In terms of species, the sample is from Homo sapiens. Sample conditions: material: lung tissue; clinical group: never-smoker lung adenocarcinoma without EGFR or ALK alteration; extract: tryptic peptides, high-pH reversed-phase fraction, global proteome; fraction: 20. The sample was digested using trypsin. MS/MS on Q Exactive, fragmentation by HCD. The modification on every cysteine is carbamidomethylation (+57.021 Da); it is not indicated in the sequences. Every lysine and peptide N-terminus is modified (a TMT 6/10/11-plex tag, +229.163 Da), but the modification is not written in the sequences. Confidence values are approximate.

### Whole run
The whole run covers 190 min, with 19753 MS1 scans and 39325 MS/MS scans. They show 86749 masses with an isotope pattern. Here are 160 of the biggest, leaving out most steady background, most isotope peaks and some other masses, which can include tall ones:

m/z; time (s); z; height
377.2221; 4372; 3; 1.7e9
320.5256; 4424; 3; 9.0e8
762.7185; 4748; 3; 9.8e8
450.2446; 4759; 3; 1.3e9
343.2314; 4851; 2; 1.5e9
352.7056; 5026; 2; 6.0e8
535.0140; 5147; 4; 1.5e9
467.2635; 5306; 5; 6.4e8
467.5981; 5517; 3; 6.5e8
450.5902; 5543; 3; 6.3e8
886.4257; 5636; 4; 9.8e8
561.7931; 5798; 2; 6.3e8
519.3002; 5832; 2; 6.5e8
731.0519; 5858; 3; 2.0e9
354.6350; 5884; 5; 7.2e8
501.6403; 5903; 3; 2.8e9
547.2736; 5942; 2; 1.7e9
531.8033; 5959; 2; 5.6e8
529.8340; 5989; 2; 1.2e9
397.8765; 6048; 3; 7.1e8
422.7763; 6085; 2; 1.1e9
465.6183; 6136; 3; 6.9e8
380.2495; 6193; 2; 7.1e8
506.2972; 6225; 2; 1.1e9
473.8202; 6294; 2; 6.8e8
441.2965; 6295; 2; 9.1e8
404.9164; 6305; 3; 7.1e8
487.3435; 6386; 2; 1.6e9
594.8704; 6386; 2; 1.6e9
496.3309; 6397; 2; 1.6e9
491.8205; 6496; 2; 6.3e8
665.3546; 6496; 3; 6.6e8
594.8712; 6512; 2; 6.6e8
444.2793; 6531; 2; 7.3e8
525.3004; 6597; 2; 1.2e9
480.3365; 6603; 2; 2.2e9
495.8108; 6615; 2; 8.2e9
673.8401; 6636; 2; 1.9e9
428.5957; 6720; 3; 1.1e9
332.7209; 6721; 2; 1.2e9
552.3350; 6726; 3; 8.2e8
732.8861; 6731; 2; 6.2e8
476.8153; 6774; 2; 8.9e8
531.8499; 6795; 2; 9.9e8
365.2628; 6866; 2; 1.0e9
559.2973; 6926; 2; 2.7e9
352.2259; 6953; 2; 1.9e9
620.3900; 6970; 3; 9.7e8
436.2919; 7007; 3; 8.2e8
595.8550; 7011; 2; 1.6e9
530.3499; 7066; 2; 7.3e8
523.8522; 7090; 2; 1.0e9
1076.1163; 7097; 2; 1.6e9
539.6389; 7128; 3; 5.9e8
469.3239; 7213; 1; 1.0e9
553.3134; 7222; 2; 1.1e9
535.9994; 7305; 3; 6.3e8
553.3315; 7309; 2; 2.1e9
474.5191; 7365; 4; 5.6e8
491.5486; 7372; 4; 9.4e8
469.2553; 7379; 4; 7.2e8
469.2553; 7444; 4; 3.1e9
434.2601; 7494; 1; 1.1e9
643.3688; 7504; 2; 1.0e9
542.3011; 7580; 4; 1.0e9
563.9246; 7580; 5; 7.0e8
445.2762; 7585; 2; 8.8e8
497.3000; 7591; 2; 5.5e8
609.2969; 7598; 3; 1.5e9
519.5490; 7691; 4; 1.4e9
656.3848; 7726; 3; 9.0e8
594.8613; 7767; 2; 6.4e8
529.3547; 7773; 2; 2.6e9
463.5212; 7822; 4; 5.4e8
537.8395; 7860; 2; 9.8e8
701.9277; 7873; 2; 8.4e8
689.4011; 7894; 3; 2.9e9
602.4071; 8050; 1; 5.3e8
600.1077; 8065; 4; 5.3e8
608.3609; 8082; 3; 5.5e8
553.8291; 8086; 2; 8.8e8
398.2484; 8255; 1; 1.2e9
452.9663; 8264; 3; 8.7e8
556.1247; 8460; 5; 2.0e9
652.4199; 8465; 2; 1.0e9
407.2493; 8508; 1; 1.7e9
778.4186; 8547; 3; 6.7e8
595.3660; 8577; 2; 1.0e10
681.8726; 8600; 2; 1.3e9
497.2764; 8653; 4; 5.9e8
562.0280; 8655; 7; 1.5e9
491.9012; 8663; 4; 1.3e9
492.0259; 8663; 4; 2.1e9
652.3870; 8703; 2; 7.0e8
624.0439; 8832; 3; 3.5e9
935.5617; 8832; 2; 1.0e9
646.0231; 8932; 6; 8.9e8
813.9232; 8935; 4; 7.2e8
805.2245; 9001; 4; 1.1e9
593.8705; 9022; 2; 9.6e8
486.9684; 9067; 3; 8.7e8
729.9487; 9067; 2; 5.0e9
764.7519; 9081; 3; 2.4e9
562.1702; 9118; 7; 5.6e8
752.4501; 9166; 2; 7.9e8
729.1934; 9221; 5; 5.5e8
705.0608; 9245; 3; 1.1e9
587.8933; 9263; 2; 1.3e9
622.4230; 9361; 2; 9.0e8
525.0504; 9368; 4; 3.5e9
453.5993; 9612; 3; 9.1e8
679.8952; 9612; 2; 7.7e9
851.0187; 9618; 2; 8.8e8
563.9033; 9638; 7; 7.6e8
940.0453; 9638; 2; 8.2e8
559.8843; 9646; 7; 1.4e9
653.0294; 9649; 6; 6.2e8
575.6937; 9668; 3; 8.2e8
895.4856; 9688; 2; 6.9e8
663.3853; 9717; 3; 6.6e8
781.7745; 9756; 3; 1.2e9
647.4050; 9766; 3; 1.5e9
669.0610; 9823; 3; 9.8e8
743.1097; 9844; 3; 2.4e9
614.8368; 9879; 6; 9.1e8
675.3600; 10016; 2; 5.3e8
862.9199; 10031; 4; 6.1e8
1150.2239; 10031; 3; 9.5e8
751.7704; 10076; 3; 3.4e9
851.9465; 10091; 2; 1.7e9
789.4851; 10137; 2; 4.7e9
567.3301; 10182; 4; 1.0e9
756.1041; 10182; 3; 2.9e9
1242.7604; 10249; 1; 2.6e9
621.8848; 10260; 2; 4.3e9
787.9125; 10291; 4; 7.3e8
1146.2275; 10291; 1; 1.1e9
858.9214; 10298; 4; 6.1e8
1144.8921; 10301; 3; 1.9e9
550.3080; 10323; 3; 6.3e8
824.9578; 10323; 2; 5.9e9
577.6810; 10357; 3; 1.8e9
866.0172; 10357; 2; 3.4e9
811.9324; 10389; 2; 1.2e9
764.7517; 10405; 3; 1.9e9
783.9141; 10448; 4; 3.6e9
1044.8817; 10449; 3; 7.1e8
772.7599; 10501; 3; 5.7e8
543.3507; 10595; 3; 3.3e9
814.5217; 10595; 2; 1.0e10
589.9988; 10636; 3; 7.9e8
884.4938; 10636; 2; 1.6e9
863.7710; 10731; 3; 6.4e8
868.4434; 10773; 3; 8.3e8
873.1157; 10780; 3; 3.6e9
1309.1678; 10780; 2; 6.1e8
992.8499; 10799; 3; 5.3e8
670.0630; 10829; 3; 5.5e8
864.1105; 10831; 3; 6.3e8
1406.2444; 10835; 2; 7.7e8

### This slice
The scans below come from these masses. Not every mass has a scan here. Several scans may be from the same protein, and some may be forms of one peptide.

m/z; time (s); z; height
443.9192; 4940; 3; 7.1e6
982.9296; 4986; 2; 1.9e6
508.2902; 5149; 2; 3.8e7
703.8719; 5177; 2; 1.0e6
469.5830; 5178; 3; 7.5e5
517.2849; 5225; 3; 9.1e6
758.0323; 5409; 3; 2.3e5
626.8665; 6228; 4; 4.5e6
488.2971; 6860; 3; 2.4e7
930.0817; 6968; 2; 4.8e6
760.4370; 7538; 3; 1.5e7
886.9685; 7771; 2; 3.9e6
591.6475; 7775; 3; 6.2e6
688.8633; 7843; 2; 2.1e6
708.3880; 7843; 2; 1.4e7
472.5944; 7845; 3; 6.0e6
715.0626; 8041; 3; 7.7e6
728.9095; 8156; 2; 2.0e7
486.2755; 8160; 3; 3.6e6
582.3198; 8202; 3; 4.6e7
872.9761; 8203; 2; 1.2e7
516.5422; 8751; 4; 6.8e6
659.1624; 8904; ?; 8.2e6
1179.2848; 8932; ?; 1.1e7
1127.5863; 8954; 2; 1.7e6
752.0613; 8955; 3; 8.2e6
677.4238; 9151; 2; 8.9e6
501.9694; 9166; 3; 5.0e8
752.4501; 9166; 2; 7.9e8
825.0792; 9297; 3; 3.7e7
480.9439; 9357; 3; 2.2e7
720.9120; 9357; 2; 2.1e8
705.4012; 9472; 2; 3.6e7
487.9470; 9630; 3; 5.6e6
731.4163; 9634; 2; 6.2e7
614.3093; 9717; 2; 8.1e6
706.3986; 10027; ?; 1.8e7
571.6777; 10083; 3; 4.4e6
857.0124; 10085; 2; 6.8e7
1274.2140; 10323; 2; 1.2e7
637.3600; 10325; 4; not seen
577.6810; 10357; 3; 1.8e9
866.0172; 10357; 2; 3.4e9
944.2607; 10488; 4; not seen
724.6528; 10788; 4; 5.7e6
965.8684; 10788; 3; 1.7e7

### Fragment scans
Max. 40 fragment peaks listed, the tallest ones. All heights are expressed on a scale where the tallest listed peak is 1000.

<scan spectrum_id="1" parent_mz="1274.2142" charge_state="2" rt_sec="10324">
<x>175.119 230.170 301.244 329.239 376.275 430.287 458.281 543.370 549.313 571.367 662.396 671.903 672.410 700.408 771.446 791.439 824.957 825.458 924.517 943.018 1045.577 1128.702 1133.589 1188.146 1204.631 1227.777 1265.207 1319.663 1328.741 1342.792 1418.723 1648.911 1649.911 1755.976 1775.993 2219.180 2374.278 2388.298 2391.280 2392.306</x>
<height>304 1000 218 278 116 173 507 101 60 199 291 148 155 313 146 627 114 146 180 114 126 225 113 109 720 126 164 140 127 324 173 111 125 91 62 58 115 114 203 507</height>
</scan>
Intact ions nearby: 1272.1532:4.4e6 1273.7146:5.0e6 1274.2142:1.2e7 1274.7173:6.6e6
Rank 1: VELEAKVDALNDEINFLR as its M+1 isotope
P(correct): 99%
Fragment ions:
- 175.12: y1
- 230.17: tag ion
- 301.24: a1
- 329.24: b1
- 430.29: a2
- 458.28: b2
- 543.37: a3
- 549.31: y4
- 571.37: b3
- 662.40: y5
- 672.41: a4
- 700.41: b4
- 771.45: b5
- 791.44: y6
- 943.02: b13^2
- 1128.70: b6
- 1133.59: y9
- 1204.63: y10
- 1227.78: b7
- 1265.21: precursor-NH3^2
- 1319.66: y11
- 1342.79: b8
- 1418.72: y12
- 1755.98: b12
- 1775.99: y13

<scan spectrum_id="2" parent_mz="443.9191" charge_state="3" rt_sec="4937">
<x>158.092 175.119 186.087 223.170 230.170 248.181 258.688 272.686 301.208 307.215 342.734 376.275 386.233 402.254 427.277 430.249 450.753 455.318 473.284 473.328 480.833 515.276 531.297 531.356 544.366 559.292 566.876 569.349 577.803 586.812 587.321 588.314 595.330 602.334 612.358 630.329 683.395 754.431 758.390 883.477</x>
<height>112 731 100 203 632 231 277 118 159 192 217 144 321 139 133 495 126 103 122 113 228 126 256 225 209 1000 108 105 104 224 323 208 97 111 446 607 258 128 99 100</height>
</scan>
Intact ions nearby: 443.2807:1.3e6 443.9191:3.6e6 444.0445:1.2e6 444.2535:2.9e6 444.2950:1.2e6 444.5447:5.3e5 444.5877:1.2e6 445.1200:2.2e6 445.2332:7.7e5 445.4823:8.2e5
Rank 1: AEEAAGQLRR
P(correct): 99%
Fragment ions:
- 158.09: y1-NH3
- 175.12: y1
- 186.09: int. GQ
- 230.17: tag ion
- 301.21: b1
- 386.23: y7^2
- 402.25: a2
- 427.28: y3-NH3
- 430.25: b2
- 450.75: y8^2
- 515.28: y9^2
- 531.30: a3
- 559.29: b3
- 602.33: a4
- 612.36: y5-NH3
- 630.33: b4
- 683.40: y6-NH3
- 754.43: y7-NH3
- 758.39: b6
- 883.48: y8-NH3

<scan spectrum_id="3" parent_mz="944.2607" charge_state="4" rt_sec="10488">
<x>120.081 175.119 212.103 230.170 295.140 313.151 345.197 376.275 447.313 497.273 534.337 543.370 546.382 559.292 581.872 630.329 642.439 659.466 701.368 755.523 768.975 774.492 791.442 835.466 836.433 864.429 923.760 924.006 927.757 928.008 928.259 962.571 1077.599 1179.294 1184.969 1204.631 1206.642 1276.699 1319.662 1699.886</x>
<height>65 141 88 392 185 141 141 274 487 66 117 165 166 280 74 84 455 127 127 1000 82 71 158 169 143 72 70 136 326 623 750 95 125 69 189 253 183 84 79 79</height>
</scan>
Rank 1: DVDAAYM[+15.9949]SKVELEAKVDALNDEINFLR as its M+2 isotope
P(correct): 90%
Fragment ions:
- 120.08: F immonium
- 175.12: y1
- 230.17: tag ion
- 345.20: b1
- 559.29: b3
- 630.33: b4
- 701.37: b5
- 791.44: y6
- 836.43: a6
- 864.43: b6
- 924.01: y14^2
- 927.76: precursor-CH4SO^4
- 928.01: precursor-CH4SO^4 13C
- 928.26: precursor-CH4SO^4 13C2
- 1204.63: y10
- 1319.66: y11

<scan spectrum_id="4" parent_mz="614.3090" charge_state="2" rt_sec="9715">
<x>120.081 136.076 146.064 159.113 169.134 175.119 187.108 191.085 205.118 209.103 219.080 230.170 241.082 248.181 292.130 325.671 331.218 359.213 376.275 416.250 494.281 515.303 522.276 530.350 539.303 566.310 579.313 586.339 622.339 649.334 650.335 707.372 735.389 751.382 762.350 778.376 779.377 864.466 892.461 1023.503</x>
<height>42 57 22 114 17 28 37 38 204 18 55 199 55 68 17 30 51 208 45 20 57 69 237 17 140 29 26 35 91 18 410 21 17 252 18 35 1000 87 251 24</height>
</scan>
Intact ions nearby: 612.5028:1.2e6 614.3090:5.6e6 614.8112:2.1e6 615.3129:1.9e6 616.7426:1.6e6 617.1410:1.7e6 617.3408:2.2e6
Rank 1: EYQELMSV
P(correct): 99%
Fragment ions:
- 136.08: Y immonium
- 187.11: y2-H2O
- 191.09: int. MS-CO
- 205.12: y2
- 219.08: int. MS
- 230.17: tag ion
- 292.13: int. YQ
- 331.22: a1
- 359.21: b1
- 494.28: a2
- 522.28: b2
- 622.34: a3
- 650.34: b3
- 751.38: a4
- 762.35: b4-NH3
- 779.38: b4
- 864.47: a5
- 892.46: b5
- 1023.50: b6

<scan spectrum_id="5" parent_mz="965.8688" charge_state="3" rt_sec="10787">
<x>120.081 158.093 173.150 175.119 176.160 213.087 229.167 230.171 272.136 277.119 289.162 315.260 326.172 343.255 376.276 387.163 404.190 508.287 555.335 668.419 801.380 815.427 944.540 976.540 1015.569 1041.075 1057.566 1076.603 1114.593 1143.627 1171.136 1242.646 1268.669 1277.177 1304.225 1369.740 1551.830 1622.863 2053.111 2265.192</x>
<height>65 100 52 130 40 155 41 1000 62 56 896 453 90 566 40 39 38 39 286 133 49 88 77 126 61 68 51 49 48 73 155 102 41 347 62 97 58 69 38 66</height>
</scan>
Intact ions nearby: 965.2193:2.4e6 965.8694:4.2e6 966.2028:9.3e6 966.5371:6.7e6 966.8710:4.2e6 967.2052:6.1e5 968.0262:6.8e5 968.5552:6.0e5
Rank 1: LPDIFEAQIAGLRGQLEALQVDGGR
P(correct): 99%
Fragment ions:
- 120.08: F immonium
- 158.09: y1-NH3
- 175.12: y1
- 213.09: int. PD
- 230.17: tag ion
- 272.14: y3-NH3
- 277.12: int. FE
- 289.16: y3
- 315.26: a1
- 326.17: int. PDI
- 343.26: b1
- 387.16: y4-NH3
- 404.19: y4
- 555.34: b3
- 668.42: b4
- 976.54: y19^2
- 1015.57: b7
- 1057.57: y10
- 1076.60: b18^2
- 1114.59: y21^2
- 1143.63: b8
- 1171.14: y22^2
- 1242.65: y12
- 1268.67: y24-NH3^2
- 1277.18: y24^2
- 1304.23: b22^2
- 1551.83: y15-NH3
- 1622.86: y16-NH3

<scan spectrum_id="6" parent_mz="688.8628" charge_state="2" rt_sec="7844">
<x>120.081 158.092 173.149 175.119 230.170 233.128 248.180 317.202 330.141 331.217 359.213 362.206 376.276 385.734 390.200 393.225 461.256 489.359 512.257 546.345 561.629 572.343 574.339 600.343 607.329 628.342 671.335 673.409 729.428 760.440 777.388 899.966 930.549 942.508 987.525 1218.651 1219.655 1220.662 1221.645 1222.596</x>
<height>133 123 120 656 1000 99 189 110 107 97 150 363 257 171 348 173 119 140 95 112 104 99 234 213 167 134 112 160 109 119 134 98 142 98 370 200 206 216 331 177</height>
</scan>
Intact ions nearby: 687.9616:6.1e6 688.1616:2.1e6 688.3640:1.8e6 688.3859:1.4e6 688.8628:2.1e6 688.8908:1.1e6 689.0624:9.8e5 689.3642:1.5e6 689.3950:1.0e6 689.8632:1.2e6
Rank 1: CPLPGTEAFR
P(correct): 90%
Fragment ions:
- 120.08: F immonium
- 158.09: y1-NH3
- 175.12: y1
- 230.17: tag ion
- 362.21: a1
- 390.20: b1
- 393.23: y3
- 572.34: a3
- 600.34: b3
- 777.39: y7
- 987.53: y9

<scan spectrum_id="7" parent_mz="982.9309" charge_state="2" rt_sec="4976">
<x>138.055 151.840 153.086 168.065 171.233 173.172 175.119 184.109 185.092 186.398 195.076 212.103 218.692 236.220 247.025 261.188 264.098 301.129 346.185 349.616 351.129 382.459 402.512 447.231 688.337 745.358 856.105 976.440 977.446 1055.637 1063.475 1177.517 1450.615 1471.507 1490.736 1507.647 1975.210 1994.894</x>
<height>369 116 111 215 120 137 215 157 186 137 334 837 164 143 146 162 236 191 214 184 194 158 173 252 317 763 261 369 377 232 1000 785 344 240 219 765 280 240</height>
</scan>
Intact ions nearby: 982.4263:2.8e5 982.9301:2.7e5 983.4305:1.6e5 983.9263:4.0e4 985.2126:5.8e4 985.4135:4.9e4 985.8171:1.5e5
Rank 1: unidentified

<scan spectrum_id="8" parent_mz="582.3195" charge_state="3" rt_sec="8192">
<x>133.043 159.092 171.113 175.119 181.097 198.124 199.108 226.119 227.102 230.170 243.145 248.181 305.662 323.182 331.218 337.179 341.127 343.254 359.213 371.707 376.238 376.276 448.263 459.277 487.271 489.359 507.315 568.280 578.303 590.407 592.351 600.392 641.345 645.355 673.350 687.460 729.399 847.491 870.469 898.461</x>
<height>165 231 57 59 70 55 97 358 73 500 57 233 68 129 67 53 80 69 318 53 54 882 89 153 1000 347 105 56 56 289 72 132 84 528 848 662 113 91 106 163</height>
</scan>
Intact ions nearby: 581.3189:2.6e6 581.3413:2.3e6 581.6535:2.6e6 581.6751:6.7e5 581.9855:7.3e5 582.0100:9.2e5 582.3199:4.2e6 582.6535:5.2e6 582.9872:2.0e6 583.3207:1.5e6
Rank 1: EQWPQCPTIK
P(correct): 99%
Fragment ions:
- 133.04: C(cam) immonium
- 159.09: W immonium
- 171.11: int. PT-CO
- 181.10: int. PT-H2O
- 198.12: int. PQ-CO
- 199.11: int. PT
- 226.12: int. PQ
- 230.17: tag ion
- 331.22: a1
- 359.21: b1
- 376.28: y1
- 459.28: a2
- 487.27: b2
- 489.36: y2
- 590.41: y3
- 645.36: a3
- 673.35: b3
- 687.46: y4
- 847.49: y5
- 870.47: a5
- 898.46: b5

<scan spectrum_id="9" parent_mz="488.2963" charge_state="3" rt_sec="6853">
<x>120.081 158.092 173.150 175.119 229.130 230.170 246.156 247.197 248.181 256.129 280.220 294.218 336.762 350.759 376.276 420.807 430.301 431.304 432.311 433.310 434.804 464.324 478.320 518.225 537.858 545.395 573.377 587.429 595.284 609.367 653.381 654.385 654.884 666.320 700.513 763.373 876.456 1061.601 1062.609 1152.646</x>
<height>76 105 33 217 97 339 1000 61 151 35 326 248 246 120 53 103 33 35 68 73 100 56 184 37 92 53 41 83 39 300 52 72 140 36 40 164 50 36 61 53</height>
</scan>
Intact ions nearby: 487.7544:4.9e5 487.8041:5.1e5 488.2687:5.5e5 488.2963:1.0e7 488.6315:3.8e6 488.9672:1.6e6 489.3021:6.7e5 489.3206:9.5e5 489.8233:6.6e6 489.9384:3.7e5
Rank 1: KLPASFDAR
P(correct): 99%
Fragment ions:
- 120.08: F immonium
- 158.09: y1-NH3
- 175.12: y1
- 229.13: y2-NH3
- 230.17: tag ion
- 246.16: y2
- 256.13: int. PAS
- 294.22: b1^2
- 350.76: b2^2
- 434.80: b4^2
- 478.32: b5^2
- 518.23: int. PASFD
- 587.43: b1
- 595.28: y5
- 609.37: b7^2
- 666.32: y6
- 700.51: b2
- 763.37: y7
- 876.46: y8

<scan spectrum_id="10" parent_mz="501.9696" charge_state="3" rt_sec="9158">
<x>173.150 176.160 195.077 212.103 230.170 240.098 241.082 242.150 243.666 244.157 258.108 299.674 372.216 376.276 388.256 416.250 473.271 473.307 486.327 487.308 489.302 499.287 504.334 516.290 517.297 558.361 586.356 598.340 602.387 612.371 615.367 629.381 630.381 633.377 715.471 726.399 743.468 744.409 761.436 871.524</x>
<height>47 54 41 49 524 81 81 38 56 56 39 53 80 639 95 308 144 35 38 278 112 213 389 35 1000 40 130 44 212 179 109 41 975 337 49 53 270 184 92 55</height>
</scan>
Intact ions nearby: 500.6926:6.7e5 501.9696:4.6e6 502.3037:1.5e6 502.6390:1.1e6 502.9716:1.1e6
Rank 1: WTLLQEQK
P(correct): 99%
Fragment ions:
- 230.17: tag ion
- 240.10: int. QE-H2O
- 242.15: int. LQ
- 244.16: y2-NH3^2
- 258.11: int. QE
- 372.22: y4-H2O^2
- 376.28: y1
- 388.26: a1
- 416.25: b1
- 486.33: y2-H2O
- 487.31: y2-NH3
- 489.30: a2
- 499.29: b2-H2O
- 504.33: y2
- 517.30: b2
- 602.39: a3
- 612.37: b3-H2O
- 615.37: y3-H2O
- 630.38: b3
- 633.38: y3
- 715.47: a4
- 743.47: b4
- 744.41: y4-NH3
- 761.44: y4
- 871.52: b5

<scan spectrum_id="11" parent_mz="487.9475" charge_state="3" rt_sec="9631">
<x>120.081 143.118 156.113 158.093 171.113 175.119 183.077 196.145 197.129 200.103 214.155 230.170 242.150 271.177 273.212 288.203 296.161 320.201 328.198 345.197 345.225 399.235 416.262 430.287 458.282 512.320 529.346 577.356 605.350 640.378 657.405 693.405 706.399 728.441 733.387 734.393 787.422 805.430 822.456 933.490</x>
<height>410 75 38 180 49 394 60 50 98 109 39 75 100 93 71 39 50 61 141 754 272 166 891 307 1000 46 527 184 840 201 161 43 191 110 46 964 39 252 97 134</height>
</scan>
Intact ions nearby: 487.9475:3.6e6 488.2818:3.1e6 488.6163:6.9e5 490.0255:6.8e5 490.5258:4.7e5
Rank 1: DIFEAQIAGLR
P(correct): 99%
Fragment ions:
- 120.08: F immonium
- 143.12: int. GL-CO
- 158.09: y1-NH3
- 171.11: int. GL
- 175.12: y1
- 200.10: int. AQ
- 214.16: int. QI-CO
- 230.17: tag ion
- 242.15: int. QI
- 271.18: y2-NH3
- 288.20: y2
- 328.20: y3-NH3
- 345.20: b1
- 345.23: y3
- 399.24: y4-NH3
- 416.26: y4
- 430.29: a2
- 458.28: b2
- 512.32: y5-NH3
- 529.35: y5
- 577.36: a3
- 605.35: b3
- 640.38: y6-NH3
- 657.41: y6
- 706.40: a4
- 728.44: y7
- 734.39: b4
- 787.42: b5-H2O
- 805.43: b5
- 933.49: b6

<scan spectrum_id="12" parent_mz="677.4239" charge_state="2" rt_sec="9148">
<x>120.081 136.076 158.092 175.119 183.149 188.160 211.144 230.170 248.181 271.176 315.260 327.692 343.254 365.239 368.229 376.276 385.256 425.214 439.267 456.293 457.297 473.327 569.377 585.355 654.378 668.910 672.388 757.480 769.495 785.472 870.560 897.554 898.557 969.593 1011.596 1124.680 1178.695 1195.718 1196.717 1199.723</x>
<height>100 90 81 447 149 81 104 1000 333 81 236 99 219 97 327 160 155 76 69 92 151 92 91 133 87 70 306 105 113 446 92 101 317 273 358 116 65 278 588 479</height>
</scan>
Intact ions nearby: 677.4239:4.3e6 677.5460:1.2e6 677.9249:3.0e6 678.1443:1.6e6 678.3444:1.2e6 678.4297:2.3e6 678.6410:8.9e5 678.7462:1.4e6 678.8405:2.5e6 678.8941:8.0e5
Rank 1: INQSLLAPLR
P(correct): 99%
Fragment ions:
- 158.09: y1-NH3
- 175.12: y1
- 183.15: int. PL-CO
- 211.14: int. PL
- 230.17: tag ion
- 271.18: y2-NH3
- 315.26: a1
- 343.25: b1
- 368.23: y3-NH3
- 385.26: y3
- 439.27: y4-NH3
- 456.29: y4
- 457.30: b2
- 569.38: y5
- 585.36: b3
- 654.38: b4-H2O
- 668.91: precursor-NH3^2
- 672.39: b4
- 757.48: a5
- 769.50: y7
- 785.47: b5
- 870.56: a6
- 897.55: y8
- 898.56: b6
- 969.59: b7
- 1011.60: y9

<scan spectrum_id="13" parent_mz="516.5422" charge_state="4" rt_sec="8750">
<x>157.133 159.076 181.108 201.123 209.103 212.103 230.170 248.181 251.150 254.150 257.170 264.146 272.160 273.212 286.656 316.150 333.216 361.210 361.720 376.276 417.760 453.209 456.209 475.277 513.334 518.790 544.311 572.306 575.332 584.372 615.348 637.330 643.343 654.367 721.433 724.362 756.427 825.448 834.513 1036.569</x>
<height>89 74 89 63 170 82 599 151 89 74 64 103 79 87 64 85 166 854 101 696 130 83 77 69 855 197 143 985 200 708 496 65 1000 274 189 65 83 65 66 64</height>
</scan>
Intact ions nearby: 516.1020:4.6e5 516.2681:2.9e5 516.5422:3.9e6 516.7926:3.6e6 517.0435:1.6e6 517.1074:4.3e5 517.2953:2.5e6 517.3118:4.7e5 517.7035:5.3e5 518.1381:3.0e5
Rank 1: MPNALSALSDLHAHK
P(correct): 99%
Fragment ions:
- 159.08: int. SA
- 181.11: int. HA-CO
- 201.12: int. LS
- 209.10: int. HA
- 212.10: int. PN
- 230.17: tag ion
- 251.15: int. LH
- 254.15: int. ALS-H2O
- 257.17: y2^2
- 272.16: int. ALS
- 316.15: int. LSD
- 333.22: a1
- 361.21: b1
- 376.28: y1
- 417.76: y5^2
- 453.21: int. SDLH
- 475.28: y6^2
- 513.33: y2
- 518.79: y7^2
- 544.31: a3
- 572.31: b3
- 575.33: y8^2
- 584.37: y3
- 615.35: a4
- 643.34: b4
- 654.37: y10^2
- 721.43: y4
- 756.43: b5
- 825.45: b6-H2O
- 834.51: y5
- 1036.57: y7

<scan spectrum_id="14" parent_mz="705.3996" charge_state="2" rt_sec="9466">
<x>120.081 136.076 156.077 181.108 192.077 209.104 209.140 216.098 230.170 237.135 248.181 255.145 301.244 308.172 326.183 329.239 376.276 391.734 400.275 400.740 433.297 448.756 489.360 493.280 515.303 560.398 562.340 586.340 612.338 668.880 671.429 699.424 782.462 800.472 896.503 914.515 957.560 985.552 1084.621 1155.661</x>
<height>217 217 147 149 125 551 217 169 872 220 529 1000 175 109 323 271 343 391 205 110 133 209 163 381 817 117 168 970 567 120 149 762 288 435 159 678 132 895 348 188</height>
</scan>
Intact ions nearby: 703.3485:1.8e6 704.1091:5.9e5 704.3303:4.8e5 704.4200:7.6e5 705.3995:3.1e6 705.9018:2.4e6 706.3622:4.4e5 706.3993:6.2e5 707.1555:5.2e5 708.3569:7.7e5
Rank 1: VADALTNAVAHV
P(correct): 99%
Fragment ions:
- 181.11: int. AH-CO
- 209.10: int. AH
- 216.10: int. TN
- 230.17: tag ion
- 237.14: y2-H2O
- 255.15: y2
- 301.24: a1
- 308.17: y3-H2O
- 326.18: y3
- 329.24: b1
- 400.28: b2
- 515.30: b3
- 586.34: b4
- 671.43: a5
- 699.42: b5
- 782.46: b6-H2O
- 800.47: b6
- 896.50: b7-H2O
- 914.52: b7
- 957.56: a8
- 985.55: b8
- 1084.62: b9
- 1155.66: b10

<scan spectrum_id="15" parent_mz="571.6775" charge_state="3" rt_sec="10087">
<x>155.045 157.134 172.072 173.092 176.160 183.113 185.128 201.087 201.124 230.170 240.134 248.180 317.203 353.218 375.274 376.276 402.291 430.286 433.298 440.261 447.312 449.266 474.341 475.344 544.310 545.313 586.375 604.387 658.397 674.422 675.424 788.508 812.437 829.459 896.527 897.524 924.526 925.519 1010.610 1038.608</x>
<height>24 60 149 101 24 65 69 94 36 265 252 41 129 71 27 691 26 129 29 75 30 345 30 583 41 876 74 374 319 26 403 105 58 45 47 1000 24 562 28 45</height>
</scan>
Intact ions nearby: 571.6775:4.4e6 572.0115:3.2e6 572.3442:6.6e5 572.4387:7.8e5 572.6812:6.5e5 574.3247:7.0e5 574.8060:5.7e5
Rank 1: SLDLD[-18.0106]GIIAEVK
P(correct): 85%
Fragment ions:
- 155.05: int. D[-18.0106]G
- 157.13: int. IA-CO
- 173.09: int. AE-CO
- 185.13: int. IA
- 201.09: int. AE
- 230.17: tag ion
- 317.20: b1
- 376.28: y1
- 402.29: a2
- 430.29: b2
- 475.34: y2
- 545.31: b3
- 586.38: y3-H2O
- 604.39: y3
- 658.40: b4
- 675.42: y4
- 788.51: y5
- 812.44: b6
- 897.52: a7
- 925.52: b7
- 1010.61: a8
- 1038.61: b8

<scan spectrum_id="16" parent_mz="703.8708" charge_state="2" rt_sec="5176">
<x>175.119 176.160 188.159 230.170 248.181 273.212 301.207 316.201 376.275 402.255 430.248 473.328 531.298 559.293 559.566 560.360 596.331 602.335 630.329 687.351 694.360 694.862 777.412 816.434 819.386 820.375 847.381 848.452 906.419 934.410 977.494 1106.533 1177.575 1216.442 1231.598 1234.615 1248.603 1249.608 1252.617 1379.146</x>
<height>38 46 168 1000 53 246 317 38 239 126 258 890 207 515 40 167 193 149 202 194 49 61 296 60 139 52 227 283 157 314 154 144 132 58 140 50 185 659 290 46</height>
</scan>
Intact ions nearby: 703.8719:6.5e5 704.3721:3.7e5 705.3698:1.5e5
Rank 1: AEEAGCSPK
P(correct): 99%
Fragment ions:
- 230.17: tag ion
- 273.21: a1
- 301.21: b1
- 376.28: y1
- 402.26: a2
- 430.25: b2
- 473.33: y2
- 531.30: a3
- 559.29: b3
- 560.36: y3
- 602.34: a4
- 630.33: b4
- 687.35: b5
- 694.86: precursor-H2O^2
- 777.41: y5
- 819.39: a6
- 847.38: b6
- 848.45: y6
- 906.42: a7
- 934.41: b7
- 977.49: y7
- 1106.53: y8

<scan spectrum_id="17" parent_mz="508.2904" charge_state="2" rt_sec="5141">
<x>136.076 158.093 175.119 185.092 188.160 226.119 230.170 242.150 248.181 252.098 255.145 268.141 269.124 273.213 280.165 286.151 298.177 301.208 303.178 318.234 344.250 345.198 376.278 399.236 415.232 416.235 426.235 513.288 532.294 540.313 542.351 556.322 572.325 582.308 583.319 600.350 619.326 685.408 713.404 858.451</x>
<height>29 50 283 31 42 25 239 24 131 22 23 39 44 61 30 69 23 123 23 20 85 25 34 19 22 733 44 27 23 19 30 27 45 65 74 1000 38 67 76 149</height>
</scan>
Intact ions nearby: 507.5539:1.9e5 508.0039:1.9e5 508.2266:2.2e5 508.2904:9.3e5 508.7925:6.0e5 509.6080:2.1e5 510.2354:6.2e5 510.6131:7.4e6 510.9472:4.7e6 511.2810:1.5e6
Rank 1: ADPSLQR
P(correct): 95%
Fragment ions:
- 158.09: y1-NH3
- 175.12: y1
- 185.09: int. PS
- 230.17: tag ion
- 242.15: int. LQ
- 273.21: a1
- 280.17: int. PSL-H2O
- 286.15: y2-NH3
- 298.18: int. PSL
- 301.21: b1
- 303.18: y2
- 399.24: y3-NH3
- 416.24: b2
- 426.24: int. PSLQ
- 513.29: b3
- 582.31: b4-H2O
- 583.32: y5-NH3
- 600.35: y5
- 685.41: a5
- 713.40: b5

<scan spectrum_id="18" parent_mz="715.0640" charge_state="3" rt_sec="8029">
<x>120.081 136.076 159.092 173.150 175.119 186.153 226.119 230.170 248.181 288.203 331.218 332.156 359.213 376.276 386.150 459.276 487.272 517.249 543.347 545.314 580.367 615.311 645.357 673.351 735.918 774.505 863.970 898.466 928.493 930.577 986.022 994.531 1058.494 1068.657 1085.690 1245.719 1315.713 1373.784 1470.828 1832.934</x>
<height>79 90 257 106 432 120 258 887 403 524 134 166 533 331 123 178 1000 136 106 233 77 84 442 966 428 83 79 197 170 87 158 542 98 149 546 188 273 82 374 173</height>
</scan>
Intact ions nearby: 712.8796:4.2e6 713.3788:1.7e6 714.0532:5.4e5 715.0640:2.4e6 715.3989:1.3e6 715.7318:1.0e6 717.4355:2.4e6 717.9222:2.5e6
Relative to scan 8, this peptide measures about 398.23 Da heavier. Shared peaks include scan 8's b1, b2, b3 and b5. Shifted by that mass: scan 8's y1 to 774.51 (y4 here), y4 to 1085.69 (y7 here), y5 to 1245.72 (y8 here).
Rank 1: EQWPQCPTIKEIR
P(correct): 99%
Fragment ions:
- 159.09: W immonium
- 175.12: y1
- 226.12: int. PQ
- 230.17: tag ion
- 288.20: y2
- 331.22: a1
- 359.21: b1
- 386.15: int. PQC
- 459.28: a2
- 487.27: b2
- 543.35: y7^2
- 645.36: a3
- 673.35: b3
- 735.92: y10^2
- 774.51: y4
- 863.97: b10^2
- 898.47: b5
- 928.49: b11^2
- 1058.49: b6
- 1068.66: y7-NH3
- 1085.69: y7
- 1245.72: y8
- 1373.78: y9
- 1470.83: y10

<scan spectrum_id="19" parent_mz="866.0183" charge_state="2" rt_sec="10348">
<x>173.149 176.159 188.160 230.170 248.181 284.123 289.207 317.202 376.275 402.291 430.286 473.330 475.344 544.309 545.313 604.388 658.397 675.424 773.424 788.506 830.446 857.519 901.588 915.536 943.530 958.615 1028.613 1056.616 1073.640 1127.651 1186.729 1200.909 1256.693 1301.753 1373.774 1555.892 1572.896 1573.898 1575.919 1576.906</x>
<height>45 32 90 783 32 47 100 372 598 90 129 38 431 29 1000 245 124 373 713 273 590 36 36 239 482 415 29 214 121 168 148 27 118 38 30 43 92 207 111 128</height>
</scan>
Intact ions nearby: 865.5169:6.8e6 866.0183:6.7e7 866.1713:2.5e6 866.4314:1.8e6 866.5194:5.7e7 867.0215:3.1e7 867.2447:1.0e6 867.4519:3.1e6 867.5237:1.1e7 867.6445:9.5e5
Against scan 15, the neutral mass is about 18.01 Da heavier. The peaks in common include that scan's b2, b3, b4, y1, y2, y3, y4 and y5. Shifted by that mass: that scan's b6 to 830.45, b7 to 943.53, b8 to 1056.62.
Rank 1: SLDLDGIIAEVK
P(correct): 99%
Fragment ions:
- 230.17: tag ion
- 289.21: a1
- 317.20: b1
- 376.28: y1
- 402.29: a2
- 430.29: b2
- 475.34: y2
- 545.31: b3
- 604.39: y3
- 658.40: b4
- 675.42: y4
- 773.42: b5
- 788.51: y5
- 830.45: b6
- 901.59: y6
- 915.54: a7
- 943.53: b7
- 958.62: y7
- 1028.61: a8
- 1056.62: b8
- 1073.64: y8
- 1127.65: b9
- 1186.73: y9
- 1256.69: b10
- 1301.75: y10

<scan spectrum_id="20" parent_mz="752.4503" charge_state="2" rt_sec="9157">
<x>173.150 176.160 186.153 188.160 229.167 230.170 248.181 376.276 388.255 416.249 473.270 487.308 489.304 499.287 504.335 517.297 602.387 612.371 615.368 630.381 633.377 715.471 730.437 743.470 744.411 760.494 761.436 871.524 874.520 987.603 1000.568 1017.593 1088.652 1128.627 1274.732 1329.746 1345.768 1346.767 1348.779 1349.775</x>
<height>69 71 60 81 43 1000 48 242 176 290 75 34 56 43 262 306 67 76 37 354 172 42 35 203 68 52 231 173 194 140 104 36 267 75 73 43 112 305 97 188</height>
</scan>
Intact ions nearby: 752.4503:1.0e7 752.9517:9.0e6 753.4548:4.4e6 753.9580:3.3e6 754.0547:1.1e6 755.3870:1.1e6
Same neutral mass as scan 10, in a different charge state and at about the same time. The peaks in common include that scan's b2, b3, b4, b5, y1, y2, y3 and y4.
Rank 1: WTLLQEQK
P(correct): 99%
Fragment ions:
- 230.17: tag ion
- 376.28: y1
- 388.26: a1
- 416.25: b1
- 487.31: y2-NH3
- 489.30: a2
- 499.29: b2-H2O
- 504.34: y2
- 517.30: b2
- 602.39: a3
- 612.37: b3-H2O
- 615.37: y3-H2O
- 630.38: b3
- 633.38: y3
- 715.47: a4
- 743.47: b4
- 744.41: y4-NH3
- 761.44: y4
- 871.52: b5
- 874.52: y5
- 987.60: y6
- 1000.57: b6
- 1088.65: y7
- 1128.63: b7

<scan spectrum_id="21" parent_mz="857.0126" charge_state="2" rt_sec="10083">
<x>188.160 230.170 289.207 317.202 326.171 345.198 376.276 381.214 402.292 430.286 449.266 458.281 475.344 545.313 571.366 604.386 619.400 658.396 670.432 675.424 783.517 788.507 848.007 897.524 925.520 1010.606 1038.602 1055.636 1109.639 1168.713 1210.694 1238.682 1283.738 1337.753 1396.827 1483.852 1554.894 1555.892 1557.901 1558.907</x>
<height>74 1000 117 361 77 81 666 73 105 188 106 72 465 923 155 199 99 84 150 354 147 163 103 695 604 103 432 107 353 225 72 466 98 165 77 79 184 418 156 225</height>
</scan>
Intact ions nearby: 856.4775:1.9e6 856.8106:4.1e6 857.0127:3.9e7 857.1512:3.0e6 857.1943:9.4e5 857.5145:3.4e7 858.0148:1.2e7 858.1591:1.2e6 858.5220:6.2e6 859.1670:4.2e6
The same neutral mass as scan 15, in a different charge state and at about the same time. Recurring here: that scan's b4, b7, b8, y1, y2, y3, y4 and y5.
Rank 1: SLDLD[-18.0106]GIIAEVK
P(correct): 85%
Fragment ions:
- 230.17: tag ion
- 289.21: a1
- 317.20: b1
- 376.28: y1
- 381.21: int. LD[-18.0106]GI
- 402.29: a2
- 430.29: b2
- 475.34: y2
- 545.31: b3
- 604.39: y3
- 658.40: b4
- 675.42: y4
- 788.51: y5
- 848.01: precursor-H2O^2
- 897.52: a7
- 925.52: b7
- 1010.61: a8
- 1038.60: b8
- 1055.64: y8
- 1109.64: b9
- 1168.71: y9
- 1210.69: a10
- 1238.68: b10
- 1283.74: y10
- 1337.75: b11
- 1396.83: y11

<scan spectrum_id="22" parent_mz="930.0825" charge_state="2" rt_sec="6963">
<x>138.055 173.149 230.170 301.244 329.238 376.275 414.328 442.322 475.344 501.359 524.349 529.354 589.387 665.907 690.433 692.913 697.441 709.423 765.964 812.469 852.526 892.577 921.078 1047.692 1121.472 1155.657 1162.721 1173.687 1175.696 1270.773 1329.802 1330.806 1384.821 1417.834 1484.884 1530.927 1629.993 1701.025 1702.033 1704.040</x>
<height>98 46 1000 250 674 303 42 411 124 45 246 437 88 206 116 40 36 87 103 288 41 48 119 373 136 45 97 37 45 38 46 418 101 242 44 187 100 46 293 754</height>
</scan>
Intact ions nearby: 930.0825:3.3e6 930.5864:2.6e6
Rank 1: VLSPADKTNVK
P(correct): 99%
Fragment ions:
- 230.17: tag ion
- 301.24: a1
- 329.24: b1
- 376.28: y1
- 414.33: a2
- 442.32: b2
- 475.34: y2
- 501.36: a3
- 524.35: y5^2
- 529.35: b3
- 589.39: y3
- 665.91: y8^2
- 690.43: y4
- 692.91: b9^2
- 697.44: b5
- 709.42: y9^2
- 765.96: y10^2
- 812.47: b6
- 921.08: precursor-H2O^2
- 1047.69: y5
- 1162.72: y6
- 1270.77: b8
- 1330.81: y8
- 1384.82: b9
- 1417.83: y9
- 1530.93: y10

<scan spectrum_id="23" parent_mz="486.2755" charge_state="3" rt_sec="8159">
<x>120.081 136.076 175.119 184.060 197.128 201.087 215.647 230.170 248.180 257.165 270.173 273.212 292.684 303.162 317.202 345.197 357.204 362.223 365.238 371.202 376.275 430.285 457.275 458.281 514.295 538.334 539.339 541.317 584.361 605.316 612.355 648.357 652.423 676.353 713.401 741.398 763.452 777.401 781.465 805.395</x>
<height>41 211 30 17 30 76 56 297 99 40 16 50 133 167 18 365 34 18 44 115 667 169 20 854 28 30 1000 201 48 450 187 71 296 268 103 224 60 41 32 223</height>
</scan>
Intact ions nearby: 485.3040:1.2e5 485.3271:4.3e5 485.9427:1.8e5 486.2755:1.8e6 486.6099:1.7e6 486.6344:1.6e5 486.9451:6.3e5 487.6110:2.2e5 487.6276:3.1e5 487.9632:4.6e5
Rank 1: DIM[+15.9949]AEIYK
P(correct): 99%
Fragment ions:
- 136.08: Y immonium
- 201.09: int. AE
- 230.17: tag ion
- 270.17: y2^2
- 317.20: a1
- 345.20: b1
- 376.28: y1
- 430.29: a2
- 458.28: b2
- 539.34: y2
- 541.32: b3-CH4SO
- 605.32: b3
- 612.36: b4-CH4SO
- 648.36: a4
- 652.42: y3
- 676.35: b4
- 741.40: b5-CH4SO
- 763.45: y4-H2O
- 777.40: a5
- 781.47: y4
- 805.40: b5

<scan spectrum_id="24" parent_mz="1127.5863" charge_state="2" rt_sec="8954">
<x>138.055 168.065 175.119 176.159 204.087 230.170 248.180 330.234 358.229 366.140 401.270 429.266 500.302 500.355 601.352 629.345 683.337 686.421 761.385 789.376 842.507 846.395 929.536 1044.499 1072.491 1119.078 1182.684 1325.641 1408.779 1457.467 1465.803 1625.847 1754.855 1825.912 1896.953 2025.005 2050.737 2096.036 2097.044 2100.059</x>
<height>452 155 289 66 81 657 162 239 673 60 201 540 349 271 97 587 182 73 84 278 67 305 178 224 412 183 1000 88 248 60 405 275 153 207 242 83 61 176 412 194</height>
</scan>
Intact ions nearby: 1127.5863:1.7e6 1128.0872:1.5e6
Rank 1: QAAECGPEPGVSGVGELIVR
P(correct): 99%
Fragment ions:
- 175.12: y1
- 230.17: tag ion
- 330.23: a1
- 358.23: b1
- 401.27: a2
- 429.27: b2
- 500.30: b3
- 500.36: y4
- 601.35: a4
- 629.35: b4
- 686.42: y6
- 761.39: a5
- 789.38: b5
- 842.51: y8
- 846.40: b6
- 929.54: y9
- 1044.50: a8
- 1072.49: b8
- 1119.08: precursor-NH3^2
- 1182.68: y12
- 1325.64: b11
- 1408.78: y14
- 1465.80: y15
- 1625.85: y16
- 1825.91: y18
- 1896.95: y19

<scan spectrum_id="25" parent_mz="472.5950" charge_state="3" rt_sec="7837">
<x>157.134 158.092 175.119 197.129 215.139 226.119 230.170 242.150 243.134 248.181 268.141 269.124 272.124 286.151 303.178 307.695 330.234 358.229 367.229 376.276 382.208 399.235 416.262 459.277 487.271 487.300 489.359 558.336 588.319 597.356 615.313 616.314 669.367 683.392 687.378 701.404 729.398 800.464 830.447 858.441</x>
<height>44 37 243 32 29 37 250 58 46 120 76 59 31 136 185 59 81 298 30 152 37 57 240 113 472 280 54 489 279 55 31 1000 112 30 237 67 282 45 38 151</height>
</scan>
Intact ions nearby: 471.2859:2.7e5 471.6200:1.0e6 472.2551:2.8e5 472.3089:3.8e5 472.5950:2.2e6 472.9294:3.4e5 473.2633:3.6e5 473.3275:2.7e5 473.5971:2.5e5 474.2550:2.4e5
Rank 1: QEELEAALQR
P(correct): 99%
Fragment ions:
- 158.09: y1-NH3
- 175.12: y1
- 215.14: int. EL-CO
- 230.17: tag ion
- 242.15: int. LQ
- 243.13: int. EL
- 272.12: int. EAA
- 286.15: y2-NH3
- 303.18: y2
- 330.23: a1
- 358.23: b1
- 399.24: y3-NH3
- 416.26: y3
- 459.28: a2
- 487.27: b2
- 487.30: y4
- 558.34: y5
- 588.32: a3
- 616.31: b3
- 669.37: y6-H2O
- 687.38: y6
- 701.40: a4
- 729.40: b4
- 800.46: y7
- 830.45: a5
- 858.44: b5

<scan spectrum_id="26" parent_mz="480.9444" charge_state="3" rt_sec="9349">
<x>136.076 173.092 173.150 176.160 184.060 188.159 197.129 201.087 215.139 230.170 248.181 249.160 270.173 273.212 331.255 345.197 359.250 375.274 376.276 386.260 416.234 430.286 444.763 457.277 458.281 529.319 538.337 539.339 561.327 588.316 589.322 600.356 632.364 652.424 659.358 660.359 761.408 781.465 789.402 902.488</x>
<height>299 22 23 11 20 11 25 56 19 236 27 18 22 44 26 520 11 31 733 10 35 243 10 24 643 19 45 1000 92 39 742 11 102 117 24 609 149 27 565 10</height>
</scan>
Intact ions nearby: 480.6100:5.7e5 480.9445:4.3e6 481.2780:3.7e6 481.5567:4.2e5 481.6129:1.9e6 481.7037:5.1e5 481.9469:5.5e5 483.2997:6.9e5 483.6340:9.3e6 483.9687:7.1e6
Relative to scan 23, the neutral mass is about 15.99 Da lighter. Shared peaks include scan 23's b1, b2, y1, y2, y2^2, y3 and y4. Shifted by that mass: that scan's b3 to 589.32, b4 to 660.36, b5 to 789.40.
Rank 1: DIMAEIYK
P(correct): 99%
Fragment ions:
- 136.08: Y immonium
- 173.09: int. AE-CO
- 201.09: int. AE
- 230.17: tag ion
- 270.17: y2^2
- 345.20: b1
- 359.25: y1-NH3
- 376.28: y1
- 430.29: a2
- 458.28: b2
- 539.34: y2
- 561.33: a3
- 589.32: b3
- 632.36: a4
- 652.42: y3
- 660.36: b4
- 761.41: a5
- 781.47: y4
- 789.40: b5
- 902.49: b6

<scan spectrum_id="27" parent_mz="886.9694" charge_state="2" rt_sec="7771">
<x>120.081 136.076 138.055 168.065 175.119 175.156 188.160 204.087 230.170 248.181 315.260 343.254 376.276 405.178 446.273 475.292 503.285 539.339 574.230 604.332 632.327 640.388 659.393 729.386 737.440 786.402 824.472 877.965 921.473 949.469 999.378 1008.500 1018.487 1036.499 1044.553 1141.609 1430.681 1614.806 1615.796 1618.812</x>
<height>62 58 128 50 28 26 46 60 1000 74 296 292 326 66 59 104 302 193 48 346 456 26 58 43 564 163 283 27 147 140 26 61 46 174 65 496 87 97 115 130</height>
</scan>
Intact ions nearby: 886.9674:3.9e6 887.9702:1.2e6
Rank 1: ICEPGYSPTYK
P(correct): 99%
Fragment ions:
- 136.08: Y immonium
- 230.17: tag ion
- 315.26: a1
- 343.25: b1
- 376.28: y1
- 405.18: int. PGYS
- 475.29: a2
- 503.29: b2
- 539.34: y2
- 604.33: a3
- 632.33: b3
- 640.39: y3
- 729.39: b4
- 737.44: y4
- 786.40: b5
- 824.47: y5
- 877.97: precursor-H2O^2
- 921.47: a6
- 949.47: b6
- 1008.50: a7
- 1018.49: b7-H2O
- 1036.50: b7
- 1044.55: y7
- 1141.61: y8
- 1430.68: y10

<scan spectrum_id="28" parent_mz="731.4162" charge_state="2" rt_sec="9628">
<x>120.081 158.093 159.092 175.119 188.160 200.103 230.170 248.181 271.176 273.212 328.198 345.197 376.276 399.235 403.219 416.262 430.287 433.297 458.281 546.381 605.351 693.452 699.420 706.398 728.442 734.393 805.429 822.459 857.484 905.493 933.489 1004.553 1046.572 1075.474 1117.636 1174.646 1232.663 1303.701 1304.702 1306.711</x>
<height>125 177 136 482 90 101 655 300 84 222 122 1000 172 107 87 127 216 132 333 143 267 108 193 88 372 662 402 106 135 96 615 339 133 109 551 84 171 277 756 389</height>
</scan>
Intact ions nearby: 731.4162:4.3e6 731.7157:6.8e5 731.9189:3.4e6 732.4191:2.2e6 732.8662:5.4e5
The same neutral mass as scan 11, at another charge and at about the same time. Recurring here: scan 11's b2, b3, b4, b5, b6, y1, y4 and y7.
Rank 1: DIFEAQIAGLR
P(correct): 99%
Fragment ions:
- 120.08: F immonium
- 158.09: y1-NH3
- 175.12: y1
- 200.10: int. AQ
- 230.17: tag ion
- 271.18: y2-NH3
- 328.20: y3-NH3
- 345.20: b1
- 399.24: y4-NH3
- 416.26: y4
- 430.29: a2
- 458.28: b2
- 605.35: b3
- 706.40: a4
- 728.44: y7
- 734.39: b4
- 805.43: b5
- 857.48: y8
- 905.49: a6
- 933.49: b6
- 1004.55: y9
- 1046.57: b7
- 1117.64: y10

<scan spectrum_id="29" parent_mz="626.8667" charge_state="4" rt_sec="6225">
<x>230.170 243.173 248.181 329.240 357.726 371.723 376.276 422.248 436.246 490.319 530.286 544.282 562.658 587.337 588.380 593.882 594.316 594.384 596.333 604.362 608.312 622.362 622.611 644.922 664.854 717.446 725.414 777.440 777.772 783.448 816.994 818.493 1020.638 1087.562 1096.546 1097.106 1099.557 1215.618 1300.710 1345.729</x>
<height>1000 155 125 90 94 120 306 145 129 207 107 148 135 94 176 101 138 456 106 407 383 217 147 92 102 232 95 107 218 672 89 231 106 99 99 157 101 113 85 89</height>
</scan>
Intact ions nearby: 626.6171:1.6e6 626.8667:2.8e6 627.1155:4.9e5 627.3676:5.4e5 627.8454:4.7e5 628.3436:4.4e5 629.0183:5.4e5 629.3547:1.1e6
Rank 1: VRQEESEQIKTLNNK as its M+1 isotope
P(correct): 99%
Fragment ions:
- 230.17: tag ion
- 243.17: b2^2
- 329.24: b1
- 371.72: b4^2
- 376.28: y1
- 436.25: b5^2
- 490.32: y2
- 544.28: b7^2
- 562.66: b10^3
- 587.34: y3-NH3
- 588.38: y6^2
- 604.36: y3
- 608.31: b8^2
- 622.36: precursor-NH3^4
- 622.61: precursor-NH3^4 13C
- 644.92: y7^2
- 664.85: b9^2
- 717.45: y4
- 725.41: b4-NH3
- 816.99: y10^2
- 818.49: y5
- 1087.56: b7
- 1215.62: b8

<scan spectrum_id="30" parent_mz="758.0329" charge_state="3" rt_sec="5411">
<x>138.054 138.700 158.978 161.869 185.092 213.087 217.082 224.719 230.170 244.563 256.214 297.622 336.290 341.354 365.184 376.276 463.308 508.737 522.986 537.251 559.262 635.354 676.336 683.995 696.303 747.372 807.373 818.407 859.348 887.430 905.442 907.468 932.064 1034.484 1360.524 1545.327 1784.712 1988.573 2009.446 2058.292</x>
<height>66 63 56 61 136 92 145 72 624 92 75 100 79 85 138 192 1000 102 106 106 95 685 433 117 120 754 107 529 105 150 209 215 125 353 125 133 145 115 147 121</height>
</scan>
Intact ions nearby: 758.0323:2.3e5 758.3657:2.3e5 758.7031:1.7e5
Rank 1: EESTAASETTEGSQGDSK
P(correct): 99%
Fragment ions:
- 217.08: int. ES
- 230.17: tag ion
- 376.28: y1
- 463.31: y2
- 635.35: y4
- 676.34: b4
- 747.37: b5
- 818.41: b6
- 887.43: b7-H2O
- 905.44: b7
- 907.47: y7
- 1034.48: b8

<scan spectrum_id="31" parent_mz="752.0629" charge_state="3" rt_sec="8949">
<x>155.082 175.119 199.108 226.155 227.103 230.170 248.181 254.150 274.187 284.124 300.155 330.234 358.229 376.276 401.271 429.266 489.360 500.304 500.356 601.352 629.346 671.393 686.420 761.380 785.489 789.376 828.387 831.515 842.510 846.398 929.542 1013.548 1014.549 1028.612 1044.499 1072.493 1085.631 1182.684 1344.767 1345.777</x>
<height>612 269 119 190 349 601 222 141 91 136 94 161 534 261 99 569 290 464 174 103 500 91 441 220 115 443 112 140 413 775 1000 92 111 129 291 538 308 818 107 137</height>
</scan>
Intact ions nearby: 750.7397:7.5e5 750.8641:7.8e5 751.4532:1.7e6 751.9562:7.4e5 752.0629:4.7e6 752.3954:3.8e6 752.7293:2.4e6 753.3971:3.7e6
The same neutral mass as scan 24, in a different charge state and at about the same time. The peaks in common include scan 24's b6, b8, y1, y4, y6, y8, y9 and y12.
Rank 1: QAAECGPEPGVSGVGELIVR
P(correct): 99%
Fragment ions:
- 155.08: int. GP
- 175.12: y1
- 199.11: int. PE-CO
- 227.10: int. PE
- 230.17: tag ion
- 254.15: int. PGV
- 274.19: y2
- 284.12: int. GPE
- 300.16: int. GEL
- 330.23: a1
- 358.23: b1
- 401.27: a2
- 429.27: b2
- 500.30: b3
- 500.36: y4
- 601.35: a4
- 629.35: b4
- 686.42: y6
- 761.38: a5
- 785.49: y7
- 789.38: b5
- 828.39: b6-H2O
- 842.51: y8
- 846.40: b6
- 929.54: y9
- 1028.61: y10
- 1044.50: a8
- 1072.49: b8
- 1085.63: y11
- 1182.68: y12

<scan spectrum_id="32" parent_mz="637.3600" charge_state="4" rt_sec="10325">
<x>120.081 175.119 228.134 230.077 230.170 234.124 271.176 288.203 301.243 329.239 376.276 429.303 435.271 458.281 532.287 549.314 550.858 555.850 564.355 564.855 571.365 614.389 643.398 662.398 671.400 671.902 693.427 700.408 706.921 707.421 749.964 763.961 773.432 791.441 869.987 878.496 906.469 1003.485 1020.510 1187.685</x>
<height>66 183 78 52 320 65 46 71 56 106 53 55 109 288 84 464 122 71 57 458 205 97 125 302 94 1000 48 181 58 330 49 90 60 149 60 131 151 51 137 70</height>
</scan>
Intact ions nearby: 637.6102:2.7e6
Rank 1: VELEAKVDALNDEINFLR
P(correct): 99%
Fragment ions:
- 120.08: F immonium
- 175.12: y1
- 228.13: int. LN
- 230.08: int. ND
- 230.17: tag ion
- 271.18: y2-NH3
- 288.20: y2
- 301.24: a1
- 329.24: b1
- 429.30: int. AK
- 435.27: y3
- 458.28: b2
- 532.29: y4-NH3
- 549.31: y4
- 555.85: b6-H2O^2
- 564.86: b6^2
- 571.37: b3
- 614.39: b7^2
- 643.40: int. AKVD
- 662.40: y5
- 671.90: b8^2
- 700.41: b4
- 707.42: b9^2
- 763.96: b10^2
- 773.43: y6-H2O
- 791.44: y6
- 869.99: b12-NH3^2
- 878.50: b12^2
- 906.47: y7
- 1003.49: y8-NH3
- 1020.51: y8

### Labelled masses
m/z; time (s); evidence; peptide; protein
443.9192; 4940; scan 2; AEEAAGQLRR; RDH14
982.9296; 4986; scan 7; unknown; -
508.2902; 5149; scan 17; ADPSLQR; KRT7 (or a close relative)
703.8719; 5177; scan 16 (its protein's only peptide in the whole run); AEEAGCSPK; PLA2G10 (rests on one peptide)
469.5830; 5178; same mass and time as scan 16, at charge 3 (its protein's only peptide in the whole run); AEEAGCSPK; PLA2G10 (rests on one peptide)
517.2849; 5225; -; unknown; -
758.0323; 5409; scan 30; EESTAASETTEGSQGDSK; CREBBP
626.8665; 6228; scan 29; VRQEESEQIKTLNNK as its M+1 isotope; KRT7 (or a close relative)
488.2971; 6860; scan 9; KLPASFDAR; CTSB
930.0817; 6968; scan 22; VLSPADKTNVK; HBA1 (or a close relative)
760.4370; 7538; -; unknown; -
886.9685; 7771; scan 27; ICEPGYSPTYK; CTSB
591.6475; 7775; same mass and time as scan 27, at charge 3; ICEPGYSPTYK; CTSB
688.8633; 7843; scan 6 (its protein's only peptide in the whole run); CPLPGTEAFR; LTBP2 (rests on one peptide)
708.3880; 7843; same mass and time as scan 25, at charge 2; QEELEAALQR; KRT7 (or a close relative)
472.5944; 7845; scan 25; QEELEAALQR; KRT7 (or a close relative)
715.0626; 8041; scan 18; EQWPQCPTIKEIR; CTSB
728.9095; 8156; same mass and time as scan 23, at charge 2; DIM[+15.9949]AEIYK; CTSB
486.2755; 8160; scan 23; DIM[+15.9949]AEIYK; CTSB
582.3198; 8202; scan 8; EQWPQCPTIK; CTSB
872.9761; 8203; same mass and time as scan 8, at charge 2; EQWPQCPTIK; CTSB
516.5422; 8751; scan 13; MPNALSALSDLHAHK; HBA1 (or a close relative)
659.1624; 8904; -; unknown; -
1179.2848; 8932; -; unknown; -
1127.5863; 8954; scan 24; QAAECGPEPGVSGVGELIVR; RDH14
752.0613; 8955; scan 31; QAAECGPEPGVSGVGELIVR; RDH14
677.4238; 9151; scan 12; INQSLLAPLR; KRT7 (or a close relative)
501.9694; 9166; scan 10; WTLLQEQK; KRT7 (or a close relative)
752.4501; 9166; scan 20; WTLLQEQK; KRT7 (or a close relative)
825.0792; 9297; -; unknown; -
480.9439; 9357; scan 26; DIMAEIYK; CTSB
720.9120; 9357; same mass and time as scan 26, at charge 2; DIMAEIYK; CTSB
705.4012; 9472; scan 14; VADALTNAVAHV; HBA1 (or a close relative)
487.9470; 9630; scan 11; DIFEAQIAGLR; KRT7 (or a close relative)
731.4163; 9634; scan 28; DIFEAQIAGLR; KRT7 (or a close relative)
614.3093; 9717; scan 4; EYQELMSV; KRT7 (or a close relative)
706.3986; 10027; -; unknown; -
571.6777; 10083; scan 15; SLDLD[-18.0106]GIIAEVK; KRT7 (or a close relative)
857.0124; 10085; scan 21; SLDLD[-18.0106]GIIAEVK; KRT7 (or a close relative)
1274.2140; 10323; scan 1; VELEAKVDALNDEINFLR as its M+1 isotope; KRT7 (or a close relative)
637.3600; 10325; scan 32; VELEAKVDALNDEINFLR; KRT7 (or a close relative)
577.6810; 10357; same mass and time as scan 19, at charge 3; SLDLDGIIAEVK; KRT7 (or a close relative)
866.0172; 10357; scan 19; SLDLDGIIAEVK; KRT7 (or a close relative)
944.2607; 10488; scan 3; DVDAAYM[+15.9949]SKVELEAKVDALNDEINFLR as its M+2 isotope; KRT7 (or a close relative)
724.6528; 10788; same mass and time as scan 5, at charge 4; LPDIFEAQIAGLRGQLEALQVDGGR; KRT7 (or a close relative)
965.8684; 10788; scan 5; LPDIFEAQIAGLRGQLEALQVDGGR; KRT7 (or a close relative)

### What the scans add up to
- Scans 1, 3, 4, 5, 10, 11, 12, 15, 17, 19, 20, 21, 25, 28, 29 and 32: 11 peptides of Keratin, type II cytoskeletal 7 (KRT7, P08729). These scans cover residues 68-77, 80-101, 123-130, 137-161, 200-226, 254-265, 354-363 and 374-381 of its 469 residues. 1 of the peptides could also come from a close relative.
- Scans 2, 24 and 31: 2 peptides of Retinol dehydrogenase 14 (RDH14, Q9HBH5). These scans cover residues 80-89 and 93-112 of its 336 residues.
- Scans 8, 9, 18, 23, 26 and 27: 5 peptides of Cathepsin B (CTSB, P07858). These scans cover residues 79-100, 210-220 and 238-245 of its 339 residues.
- Scans 13, 14 and 22: 3 peptides of Hemoglobin subunit alpha (HBA1, P69905). These scans cover residues 2-12, 63-74 and 77-91 of its 142 residues.